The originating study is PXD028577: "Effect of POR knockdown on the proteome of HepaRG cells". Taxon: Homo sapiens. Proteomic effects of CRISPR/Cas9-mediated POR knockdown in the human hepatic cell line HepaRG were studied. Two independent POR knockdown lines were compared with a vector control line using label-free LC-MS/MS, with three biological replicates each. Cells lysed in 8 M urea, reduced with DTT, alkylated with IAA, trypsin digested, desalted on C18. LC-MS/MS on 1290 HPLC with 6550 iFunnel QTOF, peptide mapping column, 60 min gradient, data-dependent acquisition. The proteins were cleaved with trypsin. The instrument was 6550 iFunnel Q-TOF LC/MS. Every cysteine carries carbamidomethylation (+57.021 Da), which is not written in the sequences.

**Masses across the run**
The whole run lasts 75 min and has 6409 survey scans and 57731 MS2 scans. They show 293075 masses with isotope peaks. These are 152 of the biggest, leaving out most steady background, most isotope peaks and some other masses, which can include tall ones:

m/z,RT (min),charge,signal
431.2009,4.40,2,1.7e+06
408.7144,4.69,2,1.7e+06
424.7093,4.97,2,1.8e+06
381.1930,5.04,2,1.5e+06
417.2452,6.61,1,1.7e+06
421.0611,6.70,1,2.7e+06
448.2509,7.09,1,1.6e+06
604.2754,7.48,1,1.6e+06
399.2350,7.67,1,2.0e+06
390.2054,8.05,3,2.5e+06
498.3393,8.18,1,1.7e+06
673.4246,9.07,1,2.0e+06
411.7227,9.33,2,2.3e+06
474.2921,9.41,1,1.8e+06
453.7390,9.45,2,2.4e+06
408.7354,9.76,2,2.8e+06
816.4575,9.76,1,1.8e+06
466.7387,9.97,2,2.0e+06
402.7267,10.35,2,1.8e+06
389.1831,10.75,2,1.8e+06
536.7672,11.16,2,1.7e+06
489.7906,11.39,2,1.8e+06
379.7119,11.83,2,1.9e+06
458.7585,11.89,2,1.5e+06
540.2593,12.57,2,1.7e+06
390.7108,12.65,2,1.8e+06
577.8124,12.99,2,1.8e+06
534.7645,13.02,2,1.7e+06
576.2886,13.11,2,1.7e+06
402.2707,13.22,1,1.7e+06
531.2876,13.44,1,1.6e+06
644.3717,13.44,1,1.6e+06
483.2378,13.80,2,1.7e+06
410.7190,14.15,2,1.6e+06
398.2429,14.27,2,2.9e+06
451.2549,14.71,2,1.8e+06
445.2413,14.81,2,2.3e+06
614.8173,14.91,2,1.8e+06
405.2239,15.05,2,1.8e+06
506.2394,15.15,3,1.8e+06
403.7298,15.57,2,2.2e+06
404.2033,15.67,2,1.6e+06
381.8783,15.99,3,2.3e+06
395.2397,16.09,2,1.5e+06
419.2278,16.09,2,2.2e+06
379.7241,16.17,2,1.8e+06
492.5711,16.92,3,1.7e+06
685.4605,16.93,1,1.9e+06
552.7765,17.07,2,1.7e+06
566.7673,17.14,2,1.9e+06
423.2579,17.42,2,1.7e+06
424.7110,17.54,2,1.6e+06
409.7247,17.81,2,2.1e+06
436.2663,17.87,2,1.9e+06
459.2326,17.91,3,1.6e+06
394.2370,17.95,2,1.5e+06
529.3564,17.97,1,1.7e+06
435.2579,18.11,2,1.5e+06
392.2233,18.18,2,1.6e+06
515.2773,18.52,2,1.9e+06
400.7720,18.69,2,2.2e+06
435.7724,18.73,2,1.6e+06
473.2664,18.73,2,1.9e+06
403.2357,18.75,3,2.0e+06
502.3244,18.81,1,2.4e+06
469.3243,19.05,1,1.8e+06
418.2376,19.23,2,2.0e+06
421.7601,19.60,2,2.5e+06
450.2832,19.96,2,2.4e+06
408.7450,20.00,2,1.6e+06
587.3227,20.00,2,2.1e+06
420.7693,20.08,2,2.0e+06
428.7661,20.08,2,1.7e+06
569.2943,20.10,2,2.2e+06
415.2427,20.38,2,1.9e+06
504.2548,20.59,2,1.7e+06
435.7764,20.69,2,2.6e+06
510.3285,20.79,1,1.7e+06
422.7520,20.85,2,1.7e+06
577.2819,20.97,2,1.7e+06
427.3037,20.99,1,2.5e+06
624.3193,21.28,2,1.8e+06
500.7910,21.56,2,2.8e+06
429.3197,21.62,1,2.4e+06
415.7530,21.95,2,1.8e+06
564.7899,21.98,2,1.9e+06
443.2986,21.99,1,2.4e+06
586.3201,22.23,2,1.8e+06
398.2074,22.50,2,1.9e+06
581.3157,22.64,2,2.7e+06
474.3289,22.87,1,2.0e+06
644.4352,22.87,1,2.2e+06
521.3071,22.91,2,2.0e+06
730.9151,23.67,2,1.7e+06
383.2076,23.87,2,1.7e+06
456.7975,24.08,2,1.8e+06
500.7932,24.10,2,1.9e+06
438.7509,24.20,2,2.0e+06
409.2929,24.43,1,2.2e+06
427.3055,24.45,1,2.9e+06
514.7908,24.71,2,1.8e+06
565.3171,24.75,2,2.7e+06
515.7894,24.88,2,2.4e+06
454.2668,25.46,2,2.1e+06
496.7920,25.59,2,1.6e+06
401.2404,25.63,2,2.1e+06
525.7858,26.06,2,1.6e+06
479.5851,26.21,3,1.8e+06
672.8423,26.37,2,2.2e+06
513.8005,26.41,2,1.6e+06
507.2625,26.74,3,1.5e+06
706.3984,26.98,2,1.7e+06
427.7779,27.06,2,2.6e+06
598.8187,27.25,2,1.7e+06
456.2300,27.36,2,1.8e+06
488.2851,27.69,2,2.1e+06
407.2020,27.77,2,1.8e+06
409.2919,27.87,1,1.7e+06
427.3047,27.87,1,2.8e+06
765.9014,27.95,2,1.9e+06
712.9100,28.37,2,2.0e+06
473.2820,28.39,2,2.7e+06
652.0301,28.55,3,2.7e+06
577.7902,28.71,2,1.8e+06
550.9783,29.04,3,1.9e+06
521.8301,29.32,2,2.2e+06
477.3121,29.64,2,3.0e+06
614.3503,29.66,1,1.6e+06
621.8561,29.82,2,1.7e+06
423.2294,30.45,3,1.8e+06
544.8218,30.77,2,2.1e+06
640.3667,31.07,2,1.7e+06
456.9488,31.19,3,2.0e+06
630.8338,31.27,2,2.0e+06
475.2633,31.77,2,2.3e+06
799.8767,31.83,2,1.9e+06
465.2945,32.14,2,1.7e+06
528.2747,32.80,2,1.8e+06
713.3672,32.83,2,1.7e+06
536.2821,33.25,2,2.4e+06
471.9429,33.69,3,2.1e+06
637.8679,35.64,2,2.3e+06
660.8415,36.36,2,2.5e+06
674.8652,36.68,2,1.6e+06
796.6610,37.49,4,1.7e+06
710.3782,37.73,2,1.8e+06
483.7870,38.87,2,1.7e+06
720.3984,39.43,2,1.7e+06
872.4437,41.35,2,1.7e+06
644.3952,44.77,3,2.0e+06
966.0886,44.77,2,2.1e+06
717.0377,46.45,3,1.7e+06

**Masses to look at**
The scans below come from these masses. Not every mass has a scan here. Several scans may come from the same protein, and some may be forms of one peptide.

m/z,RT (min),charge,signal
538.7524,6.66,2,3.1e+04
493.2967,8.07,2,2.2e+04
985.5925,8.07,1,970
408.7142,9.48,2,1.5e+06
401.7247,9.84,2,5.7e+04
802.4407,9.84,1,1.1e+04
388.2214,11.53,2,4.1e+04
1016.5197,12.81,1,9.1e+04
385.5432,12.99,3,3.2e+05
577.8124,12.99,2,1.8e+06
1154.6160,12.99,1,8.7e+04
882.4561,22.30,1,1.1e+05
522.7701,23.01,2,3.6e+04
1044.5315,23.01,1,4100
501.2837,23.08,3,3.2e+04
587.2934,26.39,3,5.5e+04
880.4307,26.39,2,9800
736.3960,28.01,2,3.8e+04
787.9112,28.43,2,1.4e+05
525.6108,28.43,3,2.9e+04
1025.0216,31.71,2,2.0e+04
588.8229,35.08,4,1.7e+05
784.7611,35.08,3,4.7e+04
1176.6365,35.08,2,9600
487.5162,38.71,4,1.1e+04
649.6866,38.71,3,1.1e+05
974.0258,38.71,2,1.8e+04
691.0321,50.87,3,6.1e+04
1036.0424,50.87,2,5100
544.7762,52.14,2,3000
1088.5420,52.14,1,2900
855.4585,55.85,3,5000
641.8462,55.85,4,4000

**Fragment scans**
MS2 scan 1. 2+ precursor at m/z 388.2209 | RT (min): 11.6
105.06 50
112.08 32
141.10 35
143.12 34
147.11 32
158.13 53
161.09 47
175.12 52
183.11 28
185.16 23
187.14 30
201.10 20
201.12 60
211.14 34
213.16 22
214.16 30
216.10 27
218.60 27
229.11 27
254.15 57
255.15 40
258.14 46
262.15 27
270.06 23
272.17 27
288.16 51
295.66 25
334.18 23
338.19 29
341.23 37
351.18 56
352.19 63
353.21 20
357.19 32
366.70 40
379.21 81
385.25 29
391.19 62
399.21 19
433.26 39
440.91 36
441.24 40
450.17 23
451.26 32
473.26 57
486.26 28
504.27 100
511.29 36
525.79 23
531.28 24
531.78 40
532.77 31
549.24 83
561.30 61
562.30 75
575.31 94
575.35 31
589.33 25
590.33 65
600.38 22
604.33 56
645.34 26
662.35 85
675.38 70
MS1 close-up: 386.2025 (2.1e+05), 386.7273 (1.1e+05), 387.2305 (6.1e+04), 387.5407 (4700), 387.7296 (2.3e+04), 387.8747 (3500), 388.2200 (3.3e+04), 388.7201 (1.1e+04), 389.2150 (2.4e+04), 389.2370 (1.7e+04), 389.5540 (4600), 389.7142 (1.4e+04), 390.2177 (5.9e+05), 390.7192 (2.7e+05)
Candidates:
1) LSALESR, probability 0.95
Source protein: Echinoderm microtubule-associated protein-like 4 (EML4, Q9HC35) (or a close relative)
Peak assignments:
* 175.12 = y1
* 183.11 = b2-H2O
* 201.12 = b2
* 254.15 = b3-H2O
* 262.15 = y2
* 288.16 = y5 2+
* 379.21 = parent-H2O 2+
* 385.25 = b4
* 391.19 = y3
* 486.26 = y4-H2O
* 504.27 = y4
* 575.31 = y5
* 662.35 = y6

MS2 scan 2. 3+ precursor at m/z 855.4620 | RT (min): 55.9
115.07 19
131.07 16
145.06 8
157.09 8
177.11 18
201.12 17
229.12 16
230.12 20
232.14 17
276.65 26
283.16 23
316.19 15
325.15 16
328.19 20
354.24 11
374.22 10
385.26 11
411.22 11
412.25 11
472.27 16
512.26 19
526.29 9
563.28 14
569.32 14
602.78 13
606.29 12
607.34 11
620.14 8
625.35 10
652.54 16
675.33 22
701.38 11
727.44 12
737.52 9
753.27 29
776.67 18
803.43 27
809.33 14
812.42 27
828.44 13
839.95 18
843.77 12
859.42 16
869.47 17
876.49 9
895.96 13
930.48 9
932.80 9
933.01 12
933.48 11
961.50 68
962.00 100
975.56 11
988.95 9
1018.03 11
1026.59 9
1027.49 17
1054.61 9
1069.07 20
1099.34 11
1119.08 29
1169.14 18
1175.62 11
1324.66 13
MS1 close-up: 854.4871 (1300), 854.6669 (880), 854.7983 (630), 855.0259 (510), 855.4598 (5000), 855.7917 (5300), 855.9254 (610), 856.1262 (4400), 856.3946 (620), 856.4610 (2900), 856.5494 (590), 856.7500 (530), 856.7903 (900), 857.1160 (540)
Candidates:
1) DLVTTLGGALLWLSGHAGTQAQGAAR, probability 0.99
Source protein: Thymidine phosphorylase (TYMP, P19971)
Peak assignments:
* 201.12 = a2
* 229.12 = b2
* 316.19 = int. TTL
* 328.19 = b3
* 374.22 = y4
* 411.22 = b4-H2O
* 512.26 = b5-H2O
* 606.29 = y13 2+
* 625.35 = b6-H2O
* 701.38 = y7
* 803.43 = y16-H2O 2+
* 812.42 = y16 2+
* 828.44 = b9
* 859.42 = y9
* 895.96 = y18-NH3 2+
* 930.48 = y10
* 933.01 = y19 2+
* 961.50 = y20 2+
* 962.00 = y20 2+ 13C
* 1018.03 = y21 2+
* 1054.61 = b11
* 1119.08 = y23 2+
* 1324.66 = y14

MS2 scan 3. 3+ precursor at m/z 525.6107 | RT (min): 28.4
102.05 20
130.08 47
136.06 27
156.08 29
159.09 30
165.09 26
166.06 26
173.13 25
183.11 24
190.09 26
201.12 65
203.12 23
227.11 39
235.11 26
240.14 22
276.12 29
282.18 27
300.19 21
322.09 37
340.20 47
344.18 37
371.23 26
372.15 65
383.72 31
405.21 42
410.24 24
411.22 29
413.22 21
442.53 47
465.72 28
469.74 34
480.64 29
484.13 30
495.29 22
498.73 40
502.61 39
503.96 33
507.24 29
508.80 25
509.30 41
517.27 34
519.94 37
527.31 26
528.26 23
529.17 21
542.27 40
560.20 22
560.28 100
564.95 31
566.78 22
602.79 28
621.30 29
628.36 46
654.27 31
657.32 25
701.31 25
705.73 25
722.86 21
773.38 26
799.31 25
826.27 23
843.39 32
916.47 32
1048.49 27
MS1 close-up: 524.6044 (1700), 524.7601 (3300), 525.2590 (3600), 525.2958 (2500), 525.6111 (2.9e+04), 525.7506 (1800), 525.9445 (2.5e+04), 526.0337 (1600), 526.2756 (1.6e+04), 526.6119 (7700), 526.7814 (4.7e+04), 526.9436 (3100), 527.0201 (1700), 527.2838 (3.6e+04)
Candidates:
1) ISVAGVTSSNVGYLAH, probability 0.99
Source protein: Aspartate aminotransferase, mitochondrial (GOT2, P00505)
Peak assignments:
* 173.13 = a2
* 183.11 = b2-H2O
* 201.12 = b2
* 227.11 = y2
* 276.12 = int. TSS
* 282.18 = b3-H2O
* 300.19 = b3
* 340.20 = y3
* 371.23 = b4
* 405.21 = int. GYLA
* 410.24 = b5-H2O
* 465.72 = y9-NH3 2+
* 509.30 = b6-H2O
* 527.31 = b6
* 560.28 = y5
* 602.79 = y12 2+
* 628.36 = b7
* 722.86 = y15-NH3 2+
* 773.38 = y7
* 843.39 = y8-NH3
* 916.47 = b10
* 1048.49 = y10

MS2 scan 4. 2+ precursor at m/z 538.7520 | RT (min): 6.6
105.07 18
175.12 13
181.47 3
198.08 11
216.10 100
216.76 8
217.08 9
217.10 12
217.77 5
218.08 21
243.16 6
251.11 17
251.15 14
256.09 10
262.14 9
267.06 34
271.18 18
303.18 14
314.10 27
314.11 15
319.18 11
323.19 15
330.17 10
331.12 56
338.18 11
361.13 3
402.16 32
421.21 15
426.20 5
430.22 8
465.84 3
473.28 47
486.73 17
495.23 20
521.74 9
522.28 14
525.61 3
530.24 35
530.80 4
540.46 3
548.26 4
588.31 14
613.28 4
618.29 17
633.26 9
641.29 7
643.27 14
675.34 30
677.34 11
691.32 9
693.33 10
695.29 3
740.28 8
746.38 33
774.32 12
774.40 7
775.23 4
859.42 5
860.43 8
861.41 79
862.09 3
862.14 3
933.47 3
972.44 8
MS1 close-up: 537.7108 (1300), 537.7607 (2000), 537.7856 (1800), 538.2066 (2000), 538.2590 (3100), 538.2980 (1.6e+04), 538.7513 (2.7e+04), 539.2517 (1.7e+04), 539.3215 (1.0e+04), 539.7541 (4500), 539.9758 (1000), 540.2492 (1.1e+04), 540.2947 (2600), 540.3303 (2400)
Candidates:
1) SQDASDGLQR, probability 0.99
Source protein: Endothelial protein C receptor (PROCR, Q9UNN8)
Peak assignments:
* 175.12 = y1
* 198.08 = b2-H2O
* 216.10 = b2
* 217.10 = b2 13C
* 303.18 = y2
* 314.10 = b3-NH3
* 331.12 = b3
* 338.18 = y6 2+
* 402.16 = b4
* 473.28 = y4
* 486.73 = y9-NH3 2+
* 495.23 = y9 2+
* 530.24 = parent-NH3 2+
* 588.31 = y5
* 675.34 = y6
* 746.38 = y7
* 774.32 = b8
* 861.41 = y8
* 972.44 = y9-NH3

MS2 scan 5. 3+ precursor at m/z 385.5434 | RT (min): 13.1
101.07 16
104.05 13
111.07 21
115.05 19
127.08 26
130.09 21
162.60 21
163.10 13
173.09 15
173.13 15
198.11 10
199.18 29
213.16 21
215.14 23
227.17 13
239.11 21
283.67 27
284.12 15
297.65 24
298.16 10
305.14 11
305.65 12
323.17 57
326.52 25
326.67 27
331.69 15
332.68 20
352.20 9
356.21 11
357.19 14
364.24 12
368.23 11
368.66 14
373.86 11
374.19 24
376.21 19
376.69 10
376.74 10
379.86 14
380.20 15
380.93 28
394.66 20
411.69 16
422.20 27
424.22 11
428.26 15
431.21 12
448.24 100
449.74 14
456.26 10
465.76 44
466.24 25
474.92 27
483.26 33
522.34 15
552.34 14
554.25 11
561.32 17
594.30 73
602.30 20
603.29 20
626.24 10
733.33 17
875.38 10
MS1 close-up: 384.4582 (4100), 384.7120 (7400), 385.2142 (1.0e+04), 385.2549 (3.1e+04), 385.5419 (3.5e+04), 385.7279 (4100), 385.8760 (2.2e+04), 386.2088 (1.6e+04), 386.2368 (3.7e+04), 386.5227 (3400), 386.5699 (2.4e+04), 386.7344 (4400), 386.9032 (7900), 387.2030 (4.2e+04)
Candidates:
1) HTLNQIDSVK, probability 0.99
Source protein: Alpha-2-HS-glycoprotein (AHSG, P12763, Bos taurus), a common contaminant
Peak assignments:
* 101.07 = immonium Q
* 130.09 = y1-NH3
* 239.11 = b2
* 297.65 = b5 2+
* 352.20 = b3
* 379.86 = parent-NH3 3+
* 380.20 = parent-NH3 3+ 13C
* 431.21 = y4-NH3
* 448.24 = y4
* 466.24 = b4
* 561.32 = y5
* 594.30 = b5

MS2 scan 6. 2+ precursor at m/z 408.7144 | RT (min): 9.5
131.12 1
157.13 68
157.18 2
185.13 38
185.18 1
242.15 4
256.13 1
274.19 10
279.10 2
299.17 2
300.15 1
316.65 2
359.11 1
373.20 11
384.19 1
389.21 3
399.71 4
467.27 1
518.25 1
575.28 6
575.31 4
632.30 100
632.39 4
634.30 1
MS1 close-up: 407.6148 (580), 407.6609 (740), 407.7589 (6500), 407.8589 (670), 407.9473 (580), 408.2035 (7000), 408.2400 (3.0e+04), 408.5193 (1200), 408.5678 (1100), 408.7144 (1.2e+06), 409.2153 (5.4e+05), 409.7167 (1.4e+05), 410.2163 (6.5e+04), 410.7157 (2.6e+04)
Candidates:
1) ALGGEDVR, probability 0.99
Source protein: Alpha-2-HS-glycoprotein (AHSG, P12763, Bos taurus), a common contaminant
Peak assignments:
* 157.13 = a2
* 185.13 = b2
* 242.15 = b3
* 274.19 = y2
* 299.17 = b4
* 316.65 = y6 2+
* 373.20 = y7 2+
* 389.21 = y3
* 399.71 = parent-H2O 2+
* 518.25 = y4
* 575.28 = y5
* 632.30 = y6

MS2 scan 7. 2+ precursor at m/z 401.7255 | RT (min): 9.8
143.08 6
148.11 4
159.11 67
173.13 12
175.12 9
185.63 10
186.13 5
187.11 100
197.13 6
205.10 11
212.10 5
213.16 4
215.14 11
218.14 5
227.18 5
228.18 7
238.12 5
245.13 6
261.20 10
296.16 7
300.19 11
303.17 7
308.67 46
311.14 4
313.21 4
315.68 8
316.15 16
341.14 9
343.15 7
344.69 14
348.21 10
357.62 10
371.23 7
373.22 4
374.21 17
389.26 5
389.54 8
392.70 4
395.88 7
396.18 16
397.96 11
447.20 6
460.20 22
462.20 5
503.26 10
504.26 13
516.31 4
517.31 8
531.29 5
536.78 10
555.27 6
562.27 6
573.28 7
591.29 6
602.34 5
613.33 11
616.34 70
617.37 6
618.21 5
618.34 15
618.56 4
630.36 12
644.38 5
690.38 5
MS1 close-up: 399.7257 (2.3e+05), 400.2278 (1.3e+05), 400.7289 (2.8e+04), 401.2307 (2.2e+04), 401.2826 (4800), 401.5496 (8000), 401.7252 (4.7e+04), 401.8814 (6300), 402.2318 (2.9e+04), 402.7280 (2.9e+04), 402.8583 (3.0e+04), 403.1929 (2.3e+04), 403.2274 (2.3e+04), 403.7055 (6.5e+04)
Candidates:
1) SVLEAQR, probability 0.98
Source protein: Toll-interacting protein (TOLLIP, Q9H0E2)
Peak assignments:
* 159.11 = a2
* 175.12 = y1
* 187.11 = b2
* 213.16 = int. VL
* 300.19 = b3
* 303.17 = y2
* 308.67 = y5 2+
* 374.21 = y3
* 503.26 = y4
* 616.34 = y5

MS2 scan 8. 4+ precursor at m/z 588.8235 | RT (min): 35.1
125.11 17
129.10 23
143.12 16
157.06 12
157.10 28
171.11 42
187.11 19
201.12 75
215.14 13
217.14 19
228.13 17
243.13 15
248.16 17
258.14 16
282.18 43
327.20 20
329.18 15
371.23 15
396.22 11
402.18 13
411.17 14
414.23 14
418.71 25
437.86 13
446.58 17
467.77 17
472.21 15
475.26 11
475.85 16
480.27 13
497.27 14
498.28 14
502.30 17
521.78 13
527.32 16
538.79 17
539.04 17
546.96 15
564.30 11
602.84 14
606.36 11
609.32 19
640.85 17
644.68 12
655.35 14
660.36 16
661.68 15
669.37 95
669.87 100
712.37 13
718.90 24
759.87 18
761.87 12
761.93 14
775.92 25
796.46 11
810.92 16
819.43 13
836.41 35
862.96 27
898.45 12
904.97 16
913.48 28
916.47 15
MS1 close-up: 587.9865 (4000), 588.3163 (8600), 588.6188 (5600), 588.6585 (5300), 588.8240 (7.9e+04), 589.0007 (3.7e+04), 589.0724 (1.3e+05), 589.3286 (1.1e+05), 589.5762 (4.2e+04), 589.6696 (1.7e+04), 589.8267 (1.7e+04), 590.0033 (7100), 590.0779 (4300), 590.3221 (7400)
Against scan 3, this peptide measures about 777.45 Da heavier. Shared peaks include scan 3's b2, b4, b6 and b10.
Candidates:
1) ISVAGVTSSNVGYLAHAIHQVTK, probability 0.99
Source protein: Aspartate aminotransferase, mitochondrial (GOT2, P00505)
Peak assignments:
* 129.10 = y1-H2O
* 201.12 = b2
* 228.13 = int. VAG
* 248.16 = y2
* 258.14 = int. SVA
* 282.18 = b3-H2O
* 329.18 = int. QVT
* 371.23 = b4
* 446.58 = y12 3+
* 527.32 = b6
* 538.79 = y21 4+
* 539.04 = y21 4+ 13C
* 609.32 = y17 3+
* 640.85 = y11 2+
* 660.36 = y12-H2O 2+
* 669.37 = y12 2+
* 669.87 = y12 2+ 13C
* 718.90 = y13 2+
* 775.92 = y14 2+
* 796.46 = y7
* 810.92 = y15-NH3 2+
* 819.43 = y15 2+
* 862.96 = y16 2+
* 898.45 = b10-H2O
* 904.97 = y17-NH3 2+
* 913.48 = y17 2+
* 916.47 = b10

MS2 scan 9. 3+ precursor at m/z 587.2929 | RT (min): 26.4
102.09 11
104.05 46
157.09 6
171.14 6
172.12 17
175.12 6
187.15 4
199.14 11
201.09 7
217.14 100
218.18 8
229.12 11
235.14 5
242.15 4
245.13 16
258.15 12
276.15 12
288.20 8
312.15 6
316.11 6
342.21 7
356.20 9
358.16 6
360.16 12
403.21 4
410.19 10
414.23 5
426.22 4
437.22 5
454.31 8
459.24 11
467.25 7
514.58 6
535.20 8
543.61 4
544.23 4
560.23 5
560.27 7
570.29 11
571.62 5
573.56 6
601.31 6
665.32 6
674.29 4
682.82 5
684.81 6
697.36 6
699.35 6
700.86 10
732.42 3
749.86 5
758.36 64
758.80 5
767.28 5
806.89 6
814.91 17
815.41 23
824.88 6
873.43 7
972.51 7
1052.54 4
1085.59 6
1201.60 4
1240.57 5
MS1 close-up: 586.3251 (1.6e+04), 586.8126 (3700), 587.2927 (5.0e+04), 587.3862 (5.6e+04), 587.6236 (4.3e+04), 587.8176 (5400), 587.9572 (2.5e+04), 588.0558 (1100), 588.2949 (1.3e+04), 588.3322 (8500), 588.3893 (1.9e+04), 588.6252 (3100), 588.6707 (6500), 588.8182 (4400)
Candidates:
1) MLDAEDIVGTARPDEK, probability 0.90
Source protein: Alpha-actinin-1 (ACTN1, P12814)
Peak assignments:
* 104.05 = immonium M
* 201.09 = int. AE
* 217.14 = a2
* 229.12 = int. LD
* 245.13 = b2
* 258.15 = y2-H2O
* 276.15 = y2
* 316.11 = int. DAE
* 358.16 = int. EDI
* 360.16 = b3
* 437.22 = y8 2+
* 543.61 = y15 3+
* 665.32 = y12 2+
* 697.36 = y6-H2O
* 700.86 = y13 2+
* 749.86 = y14-NH3 2+
* 758.36 = y14 2+
* 814.91 = y15 2+
* 815.41 = y15 2+ 13C
* 873.43 = y8
* 972.51 = y9
* 1085.59 = y10

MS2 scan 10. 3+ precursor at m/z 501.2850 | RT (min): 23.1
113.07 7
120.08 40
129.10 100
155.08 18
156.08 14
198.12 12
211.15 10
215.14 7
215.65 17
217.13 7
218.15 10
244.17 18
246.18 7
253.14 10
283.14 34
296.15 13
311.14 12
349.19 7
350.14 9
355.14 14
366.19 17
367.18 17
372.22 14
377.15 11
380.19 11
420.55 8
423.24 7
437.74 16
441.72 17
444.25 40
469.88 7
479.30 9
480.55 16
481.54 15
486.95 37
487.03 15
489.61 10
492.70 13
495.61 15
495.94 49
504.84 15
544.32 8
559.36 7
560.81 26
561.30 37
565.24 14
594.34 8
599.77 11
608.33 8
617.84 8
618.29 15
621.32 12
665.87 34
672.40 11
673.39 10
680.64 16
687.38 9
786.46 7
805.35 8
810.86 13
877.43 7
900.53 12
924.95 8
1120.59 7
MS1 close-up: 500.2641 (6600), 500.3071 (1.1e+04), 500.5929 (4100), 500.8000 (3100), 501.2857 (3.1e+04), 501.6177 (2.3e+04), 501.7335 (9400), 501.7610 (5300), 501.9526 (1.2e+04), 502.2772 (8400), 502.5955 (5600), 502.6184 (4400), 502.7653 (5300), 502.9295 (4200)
Candidates: not identified

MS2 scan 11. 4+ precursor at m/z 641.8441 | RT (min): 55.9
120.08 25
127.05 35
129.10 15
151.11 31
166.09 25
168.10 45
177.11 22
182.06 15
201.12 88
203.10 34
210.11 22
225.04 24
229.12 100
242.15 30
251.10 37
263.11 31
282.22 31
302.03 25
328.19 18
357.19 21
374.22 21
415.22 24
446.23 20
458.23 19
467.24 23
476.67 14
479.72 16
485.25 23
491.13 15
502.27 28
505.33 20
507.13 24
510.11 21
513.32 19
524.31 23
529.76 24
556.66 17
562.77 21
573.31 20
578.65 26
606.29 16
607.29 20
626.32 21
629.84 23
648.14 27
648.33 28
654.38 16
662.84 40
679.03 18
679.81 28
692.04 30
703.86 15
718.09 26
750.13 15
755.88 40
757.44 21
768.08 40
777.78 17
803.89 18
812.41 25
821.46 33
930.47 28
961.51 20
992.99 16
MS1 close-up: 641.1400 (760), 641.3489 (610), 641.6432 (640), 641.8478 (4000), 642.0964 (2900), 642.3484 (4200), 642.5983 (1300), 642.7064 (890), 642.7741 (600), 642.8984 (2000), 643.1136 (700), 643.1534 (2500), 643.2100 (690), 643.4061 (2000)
Same neutral mass as scan 2, in a different charge state and at about the same time. Recurring here: scan 2's b2, b3, y4, y10, y13 2+, y16 2+ and y20 2+.
Candidates:
1) DLVTTLGGALLWLSGHAGTQAQGAAR, probability 0.99
Source protein: Thymidine phosphorylase (TYMP, P19971)
Peak assignments:
* 201.12 = a2
* 229.12 = b2
* 242.15 = int. GAL
* 328.19 = b3
* 357.19 = y4-NH3
* 374.22 = y4
* 485.25 = y5-NH3
* 502.27 = y5
* 562.77 = y12 2+
* 573.31 = y6
* 606.29 = y13 2+
* 662.84 = y14 2+
* 679.03 = y21 3+
* 755.88 = y15 2+
* 803.89 = y16-NH3 2+
* 812.41 = y16 2+
* 930.47 = y10
* 961.51 = y20 2+

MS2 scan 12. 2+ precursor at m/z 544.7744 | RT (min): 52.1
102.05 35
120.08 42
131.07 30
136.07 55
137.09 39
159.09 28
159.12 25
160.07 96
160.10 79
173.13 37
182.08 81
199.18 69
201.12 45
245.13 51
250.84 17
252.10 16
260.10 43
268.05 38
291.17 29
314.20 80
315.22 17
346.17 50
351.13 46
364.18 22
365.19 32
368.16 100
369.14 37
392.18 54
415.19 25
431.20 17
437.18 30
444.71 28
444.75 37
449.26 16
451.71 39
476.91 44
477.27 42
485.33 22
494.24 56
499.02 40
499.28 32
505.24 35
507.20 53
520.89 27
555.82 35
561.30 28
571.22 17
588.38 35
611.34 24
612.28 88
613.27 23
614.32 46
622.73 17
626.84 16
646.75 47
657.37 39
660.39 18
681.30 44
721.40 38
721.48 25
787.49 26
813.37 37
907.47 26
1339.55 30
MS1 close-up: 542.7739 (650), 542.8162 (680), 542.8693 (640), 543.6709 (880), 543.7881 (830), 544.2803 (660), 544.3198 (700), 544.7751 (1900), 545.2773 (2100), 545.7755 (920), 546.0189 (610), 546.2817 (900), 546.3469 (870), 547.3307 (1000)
Candidates:
1) YSLLPFWY, probability 0.98
Source protein: Neutral alpha-glucosidase AB (GANAB, Q14697)
Peak assignments:
* 120.08 = immonium F
* 136.07 = immonium Y
* 159.09 = immonium W
* 182.08 = y1
* 314.20 = int. SLL
* 346.17 = b3-H2O
* 368.16 = y2
* 431.20 = int. PFW
* 477.27 = b4
* 612.28 = y4
* 907.47 = b7

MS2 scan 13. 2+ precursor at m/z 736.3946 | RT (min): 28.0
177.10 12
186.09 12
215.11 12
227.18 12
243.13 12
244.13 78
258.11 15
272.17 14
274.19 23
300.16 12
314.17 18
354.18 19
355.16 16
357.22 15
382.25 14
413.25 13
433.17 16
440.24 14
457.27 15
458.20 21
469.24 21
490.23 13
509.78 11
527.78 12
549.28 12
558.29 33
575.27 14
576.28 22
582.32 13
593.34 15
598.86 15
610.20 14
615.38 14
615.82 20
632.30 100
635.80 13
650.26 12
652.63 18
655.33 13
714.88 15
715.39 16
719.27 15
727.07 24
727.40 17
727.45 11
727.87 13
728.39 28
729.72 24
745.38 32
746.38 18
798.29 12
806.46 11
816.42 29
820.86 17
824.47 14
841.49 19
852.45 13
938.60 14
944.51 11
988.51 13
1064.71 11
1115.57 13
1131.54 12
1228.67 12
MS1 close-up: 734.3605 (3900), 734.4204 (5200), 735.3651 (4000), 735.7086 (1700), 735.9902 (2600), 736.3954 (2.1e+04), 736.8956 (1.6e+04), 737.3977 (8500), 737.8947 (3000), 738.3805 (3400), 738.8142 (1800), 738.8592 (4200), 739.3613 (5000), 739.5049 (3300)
Compared with scan 6, this peptide measures about 655.36 Da heavier. Shared peaks include scan 6's y2, y5 and y6.
Candidates:
1) GSVIQK[Carbamyl]ALGGEDVR, probability 0.80
Source protein: Alpha-2-HS-glycoprotein (AHSG, P12763, Bos taurus), a common contaminant, if the peptide is right
Peak assignments:
* 244.13 = b3
* 274.19 = y2
* 357.22 = b4
* 549.28 = y10-H2O 2+
* 558.29 = y10 2+
* 575.27 = y5
* 632.30 = y6
* 727.40 = b7
* 727.87 = parent-NH3 2+
* 745.38 = y7
* 816.42 = y8
* 1115.57 = y10
* 1228.67 = y11

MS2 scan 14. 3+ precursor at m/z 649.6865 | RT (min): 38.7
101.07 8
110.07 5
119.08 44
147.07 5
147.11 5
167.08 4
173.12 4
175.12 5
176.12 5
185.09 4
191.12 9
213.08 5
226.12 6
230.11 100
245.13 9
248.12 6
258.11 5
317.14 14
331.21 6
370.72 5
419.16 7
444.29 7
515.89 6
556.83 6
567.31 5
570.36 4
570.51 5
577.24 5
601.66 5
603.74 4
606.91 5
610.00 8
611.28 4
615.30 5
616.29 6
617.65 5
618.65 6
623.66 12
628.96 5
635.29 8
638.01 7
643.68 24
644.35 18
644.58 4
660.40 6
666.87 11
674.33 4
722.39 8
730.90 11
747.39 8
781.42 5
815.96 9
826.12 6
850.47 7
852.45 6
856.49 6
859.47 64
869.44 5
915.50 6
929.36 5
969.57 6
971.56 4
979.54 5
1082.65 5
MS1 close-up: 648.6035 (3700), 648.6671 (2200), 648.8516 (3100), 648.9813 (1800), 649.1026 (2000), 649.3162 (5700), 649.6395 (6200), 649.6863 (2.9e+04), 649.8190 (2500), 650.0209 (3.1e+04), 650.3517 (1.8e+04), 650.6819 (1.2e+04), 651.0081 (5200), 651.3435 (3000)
Candidates:
1) TQSGLQSYLLQFHGLVR, probability 0.99
Source protein: Endothelial protein C receptor (PROCR, Q9UNN8)
Peak assignments:
* 101.07 = immonium Q
* 110.07 = immonium H
* 175.12 = y1
* 230.11 = b2
* 317.14 = b3
* 444.29 = y4
* 615.30 = b6
* 643.68 = parent-H2O 3+
* 666.87 = y11 2+
* 722.39 = y12-NH3 2+
* 730.90 = y12 2+
* 815.96 = y14 2+
* 850.47 = y15-H2O 2+
* 856.49 = y7
* 859.47 = y15 2+
* 969.57 = y8
* 1082.65 = y9

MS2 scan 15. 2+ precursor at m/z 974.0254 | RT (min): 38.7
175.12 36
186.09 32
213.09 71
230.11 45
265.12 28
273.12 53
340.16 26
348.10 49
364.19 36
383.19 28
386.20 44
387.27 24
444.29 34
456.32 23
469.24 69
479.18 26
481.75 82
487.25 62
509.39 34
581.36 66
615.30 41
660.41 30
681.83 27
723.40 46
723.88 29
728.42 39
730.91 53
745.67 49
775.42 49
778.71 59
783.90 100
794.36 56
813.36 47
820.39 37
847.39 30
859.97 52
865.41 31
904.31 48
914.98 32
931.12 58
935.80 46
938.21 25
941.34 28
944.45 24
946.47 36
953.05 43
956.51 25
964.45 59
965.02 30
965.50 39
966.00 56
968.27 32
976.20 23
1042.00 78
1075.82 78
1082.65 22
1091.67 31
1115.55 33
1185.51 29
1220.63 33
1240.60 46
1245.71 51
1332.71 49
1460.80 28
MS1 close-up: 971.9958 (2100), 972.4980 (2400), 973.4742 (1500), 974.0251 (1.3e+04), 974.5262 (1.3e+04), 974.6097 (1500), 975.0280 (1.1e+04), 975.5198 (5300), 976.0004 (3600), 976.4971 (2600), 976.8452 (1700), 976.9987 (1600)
Same neutral mass as scan 14, in a different charge state and at about the same time. The peaks in common include that scan's b2, b6, y1, y4, y9 and y12 2+.
Candidates:
1) TQSGLQSYLLQFHGLVR, probability 0.99
Source protein: Endothelial protein C receptor (PROCR, Q9UNN8)
Peak assignments:
* 175.12 = y1
* 213.09 = b2-NH3
* 230.11 = b2
* 364.19 = int. SYL
* 386.20 = int. QSGL
* 387.27 = y3
* 444.29 = y4
* 469.24 = b5-H2O
* 487.25 = b5
* 581.36 = y5
* 615.30 = b6
* 728.42 = y6
* 730.91 = y12 2+
* 847.39 = b8-H2O
* 865.41 = b8
* 914.98 = y16-NH3 2+
* 965.02 = parent-H2O 2+
* 965.50 = parent-NH3 2+
* 966.00 = parent-NH3 2+ 13C
* 1082.65 = y9
* 1245.71 = y10
* 1460.80 = y12

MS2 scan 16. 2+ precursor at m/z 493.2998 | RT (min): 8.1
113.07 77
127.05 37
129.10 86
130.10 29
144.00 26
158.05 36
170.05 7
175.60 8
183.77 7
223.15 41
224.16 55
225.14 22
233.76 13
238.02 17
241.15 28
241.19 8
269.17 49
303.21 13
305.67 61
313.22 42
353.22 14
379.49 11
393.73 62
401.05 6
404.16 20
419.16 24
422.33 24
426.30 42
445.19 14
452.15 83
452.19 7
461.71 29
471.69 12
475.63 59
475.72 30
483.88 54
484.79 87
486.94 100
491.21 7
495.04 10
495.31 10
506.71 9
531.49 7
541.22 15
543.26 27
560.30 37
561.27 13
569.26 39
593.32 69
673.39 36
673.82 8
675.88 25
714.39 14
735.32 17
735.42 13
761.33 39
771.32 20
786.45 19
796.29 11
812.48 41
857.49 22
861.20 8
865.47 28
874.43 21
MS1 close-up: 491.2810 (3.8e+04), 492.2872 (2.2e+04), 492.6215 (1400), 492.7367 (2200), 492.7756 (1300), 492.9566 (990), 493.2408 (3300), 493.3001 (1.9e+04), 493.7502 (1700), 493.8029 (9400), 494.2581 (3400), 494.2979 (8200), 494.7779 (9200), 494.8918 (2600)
Candidates:
1) KALIPCKR, probability 0.99
Source protein: Mammalian ependymin-related protein 1 (EPDR1, Q9UM22)
Peak assignments:
* 303.21 = y2
* 313.22 = b3
* 393.73 = y6 2+
* 426.30 = b4
* 484.79 = parent-NH3 2+
* 543.26 = y4-NH3
* 560.30 = y4
* 673.39 = y5
* 786.45 = y6
* 857.49 = y7

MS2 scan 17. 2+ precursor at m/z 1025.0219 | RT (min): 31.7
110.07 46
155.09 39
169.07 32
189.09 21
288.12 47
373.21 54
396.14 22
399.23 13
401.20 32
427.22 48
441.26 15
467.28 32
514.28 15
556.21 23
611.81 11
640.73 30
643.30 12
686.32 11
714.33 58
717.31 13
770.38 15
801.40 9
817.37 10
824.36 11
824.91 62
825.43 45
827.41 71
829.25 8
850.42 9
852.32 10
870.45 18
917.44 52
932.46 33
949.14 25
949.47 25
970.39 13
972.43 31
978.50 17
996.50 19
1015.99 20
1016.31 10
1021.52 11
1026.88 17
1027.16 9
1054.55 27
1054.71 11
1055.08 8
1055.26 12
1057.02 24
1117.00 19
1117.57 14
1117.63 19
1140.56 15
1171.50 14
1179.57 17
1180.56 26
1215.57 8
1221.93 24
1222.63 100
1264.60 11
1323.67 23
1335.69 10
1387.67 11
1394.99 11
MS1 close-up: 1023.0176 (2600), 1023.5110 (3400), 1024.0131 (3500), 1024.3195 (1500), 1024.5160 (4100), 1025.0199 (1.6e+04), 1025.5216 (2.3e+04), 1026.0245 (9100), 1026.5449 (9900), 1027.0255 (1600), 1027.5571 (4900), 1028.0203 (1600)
Candidates:
1) SEALPTDLPAPSAPDLTEPK, probability 0.90
Source protein: Glucosidase 2 subunit beta (PRKCSH, P14314)
Peak assignments:
* 189.09 = a2
* 288.12 = b3
* 373.21 = y3
* 401.20 = b4
* 427.22 = int. LPTD
* 714.33 = b7
* 824.91 = y16 2+
* 827.41 = b8
* 870.45 = y8
* 1054.55 = y10
* 1179.57 = b12
* 1222.63 = y12
* 1335.69 = y13

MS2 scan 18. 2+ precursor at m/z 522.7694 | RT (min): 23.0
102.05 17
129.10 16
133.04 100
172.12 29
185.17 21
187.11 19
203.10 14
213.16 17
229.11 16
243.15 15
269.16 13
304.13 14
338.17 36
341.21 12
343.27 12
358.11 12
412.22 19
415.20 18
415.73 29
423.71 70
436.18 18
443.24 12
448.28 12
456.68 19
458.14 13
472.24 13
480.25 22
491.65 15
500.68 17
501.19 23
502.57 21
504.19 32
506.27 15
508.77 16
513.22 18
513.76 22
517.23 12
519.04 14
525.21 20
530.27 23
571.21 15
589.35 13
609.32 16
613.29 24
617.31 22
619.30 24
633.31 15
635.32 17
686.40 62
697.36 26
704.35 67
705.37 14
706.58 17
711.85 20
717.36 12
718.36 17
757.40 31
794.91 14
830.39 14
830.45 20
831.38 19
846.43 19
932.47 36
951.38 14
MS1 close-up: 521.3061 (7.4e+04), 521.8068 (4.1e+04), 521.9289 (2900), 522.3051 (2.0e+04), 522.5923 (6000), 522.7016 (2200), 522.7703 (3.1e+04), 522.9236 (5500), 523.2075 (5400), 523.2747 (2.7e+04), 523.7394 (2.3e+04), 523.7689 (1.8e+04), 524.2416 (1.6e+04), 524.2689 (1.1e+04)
Candidates:
1) TPCPGPFLR, probability 0.99
Source protein: Acetyl-coenzyme A synthetase, cytoplasmic (ACSS2, Q9NR19)
Peak assignments:
* 133.04 = immonium C(cam)
* 415.20 = y7-NH3 2+
* 423.71 = y7 2+
* 472.24 = y8 2+
* 513.22 = b5
* 513.76 = parent-H2O 2+
* 589.35 = y5
* 686.40 = y6
* 846.43 = y7

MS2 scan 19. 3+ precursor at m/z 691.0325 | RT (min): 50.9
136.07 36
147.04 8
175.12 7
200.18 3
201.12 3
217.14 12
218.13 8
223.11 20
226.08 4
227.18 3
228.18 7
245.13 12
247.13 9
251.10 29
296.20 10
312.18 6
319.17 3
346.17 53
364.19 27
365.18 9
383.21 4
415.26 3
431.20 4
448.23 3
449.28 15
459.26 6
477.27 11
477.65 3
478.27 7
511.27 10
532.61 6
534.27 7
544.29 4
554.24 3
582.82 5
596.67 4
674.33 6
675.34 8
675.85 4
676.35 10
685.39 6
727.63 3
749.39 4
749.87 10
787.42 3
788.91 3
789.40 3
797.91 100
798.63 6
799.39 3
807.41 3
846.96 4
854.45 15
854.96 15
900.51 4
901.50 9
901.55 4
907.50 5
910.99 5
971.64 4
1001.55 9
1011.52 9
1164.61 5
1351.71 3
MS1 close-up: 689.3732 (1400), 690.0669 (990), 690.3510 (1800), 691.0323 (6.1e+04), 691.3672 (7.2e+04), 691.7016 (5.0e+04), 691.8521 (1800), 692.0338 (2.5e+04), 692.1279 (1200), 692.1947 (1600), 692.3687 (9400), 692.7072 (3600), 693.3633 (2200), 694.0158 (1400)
Candidates:
1) YSLLPFWYTLLYQAHR, probability 0.99
Source protein: Neutral alpha-glucosidase AB (GANAB, Q14697)
Peak assignments:
* 136.07 = immonium Y
* 175.12 = y1
* 201.12 = int. SL
* 217.14 = int. PF-CO
* 223.11 = a2
* 245.13 = int. PF
* 251.10 = b2
* 312.18 = y2
* 346.17 = b3-H2O
* 364.19 = b3
* 383.21 = y3
* 449.28 = a4
* 459.26 = b4-H2O
* 477.27 = b4
* 511.27 = y4
* 582.82 = y9 2+
* 674.33 = y5
* 675.85 = y10 2+
* 749.39 = y11 2+
* 787.42 = y6
* 788.91 = y12-H2O 2+
* 789.40 = y12-NH3 2+
* 797.91 = y12 2+
* 854.45 = y13 2+
* 900.51 = y7
* 910.99 = y14 2+
* 1001.55 = y8
* 1164.61 = y9

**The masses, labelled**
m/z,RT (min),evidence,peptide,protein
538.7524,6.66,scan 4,SQDASDGLQR,PROCR
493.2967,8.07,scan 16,KALIPCKR,EPDR1
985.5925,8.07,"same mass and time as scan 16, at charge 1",KALIPCKR,EPDR1
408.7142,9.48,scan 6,ALGGEDVR,"AHSG of Bos taurus, a contaminant"
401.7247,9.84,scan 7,SVLEAQR,TOLLIP
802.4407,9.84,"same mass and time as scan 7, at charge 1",SVLEAQR,TOLLIP
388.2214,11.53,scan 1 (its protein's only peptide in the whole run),LSALESR,EML4 (or a close relative) (rests on one peptide)
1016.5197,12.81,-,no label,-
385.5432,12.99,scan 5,HTLNQIDSVK,"AHSG of Bos taurus, a contaminant"
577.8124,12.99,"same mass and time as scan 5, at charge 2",HTLNQIDSVK,"AHSG of Bos taurus, a contaminant"
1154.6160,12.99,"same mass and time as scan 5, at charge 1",HTLNQIDSVK,"AHSG of Bos taurus, a contaminant"
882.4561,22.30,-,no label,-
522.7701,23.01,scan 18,TPCPGPFLR,ACSS2
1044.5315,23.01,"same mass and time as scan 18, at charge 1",TPCPGPFLR,ACSS2
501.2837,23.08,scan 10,no label,-
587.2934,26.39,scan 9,MLDAEDIVGTARPDEK,ACTN1
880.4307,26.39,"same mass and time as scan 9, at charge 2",MLDAEDIVGTARPDEK,ACTN1
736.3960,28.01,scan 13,GSVIQK[Carbamyl]ALGGEDVR (uncertain),"AHSG of Bos taurus, a contaminant, if the peptide is right"
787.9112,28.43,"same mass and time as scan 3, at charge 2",ISVAGVTSSNVGYLAH,GOT2
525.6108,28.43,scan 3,ISVAGVTSSNVGYLAH,GOT2
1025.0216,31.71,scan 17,SEALPTDLPAPSAPDLTEPK,PRKCSH
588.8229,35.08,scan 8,ISVAGVTSSNVGYLAHAIHQVTK,GOT2
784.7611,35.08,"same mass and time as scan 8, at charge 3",ISVAGVTSSNVGYLAHAIHQVTK,GOT2
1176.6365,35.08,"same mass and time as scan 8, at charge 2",ISVAGVTSSNVGYLAHAIHQVTK,GOT2
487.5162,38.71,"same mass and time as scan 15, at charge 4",TQSGLQSYLLQFHGLVR,PROCR
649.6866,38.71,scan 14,TQSGLQSYLLQFHGLVR,PROCR
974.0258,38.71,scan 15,TQSGLQSYLLQFHGLVR,PROCR
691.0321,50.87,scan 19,YSLLPFWYTLLYQAHR,GANAB
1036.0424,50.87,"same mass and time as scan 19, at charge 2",YSLLPFWYTLLYQAHR,GANAB
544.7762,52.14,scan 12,YSLLPFWY,GANAB
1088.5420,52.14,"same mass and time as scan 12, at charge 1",YSLLPFWY,GANAB
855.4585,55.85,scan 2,DLVTTLGGALLWLSGHAGTQAQGAAR,TYMP
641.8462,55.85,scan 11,DLVTTLGGALLWLSGHAGTQAQGAAR,TYMP

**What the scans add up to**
- Scans 3 and 8: 2 peptides of Aspartate aminotransferase, mitochondrial (GOT2, P00505). These scans cover residues 408-430 of its 430 residues.
- Scans 4, 14 and 15: 2 peptides of Endothelial protein C receptor (PROCR, Q9UNN8). These scans cover residues 18-27 and 82-98 of its 238 residues.
- Scans 5 and 6: 2 peptides of Alpha-2-HS-glycoprotein (AHSG, P12763, Bos taurus), a common contaminant. These scans cover residues 58-67 and 238-245 of its 359 residues. Scan 13 may belong here too.
- Scans 12 and 19: 2 peptides of Neutral alpha-glucosidase AB (GANAB, Q14697). These scans cover residues 705-720 of its 944 residues.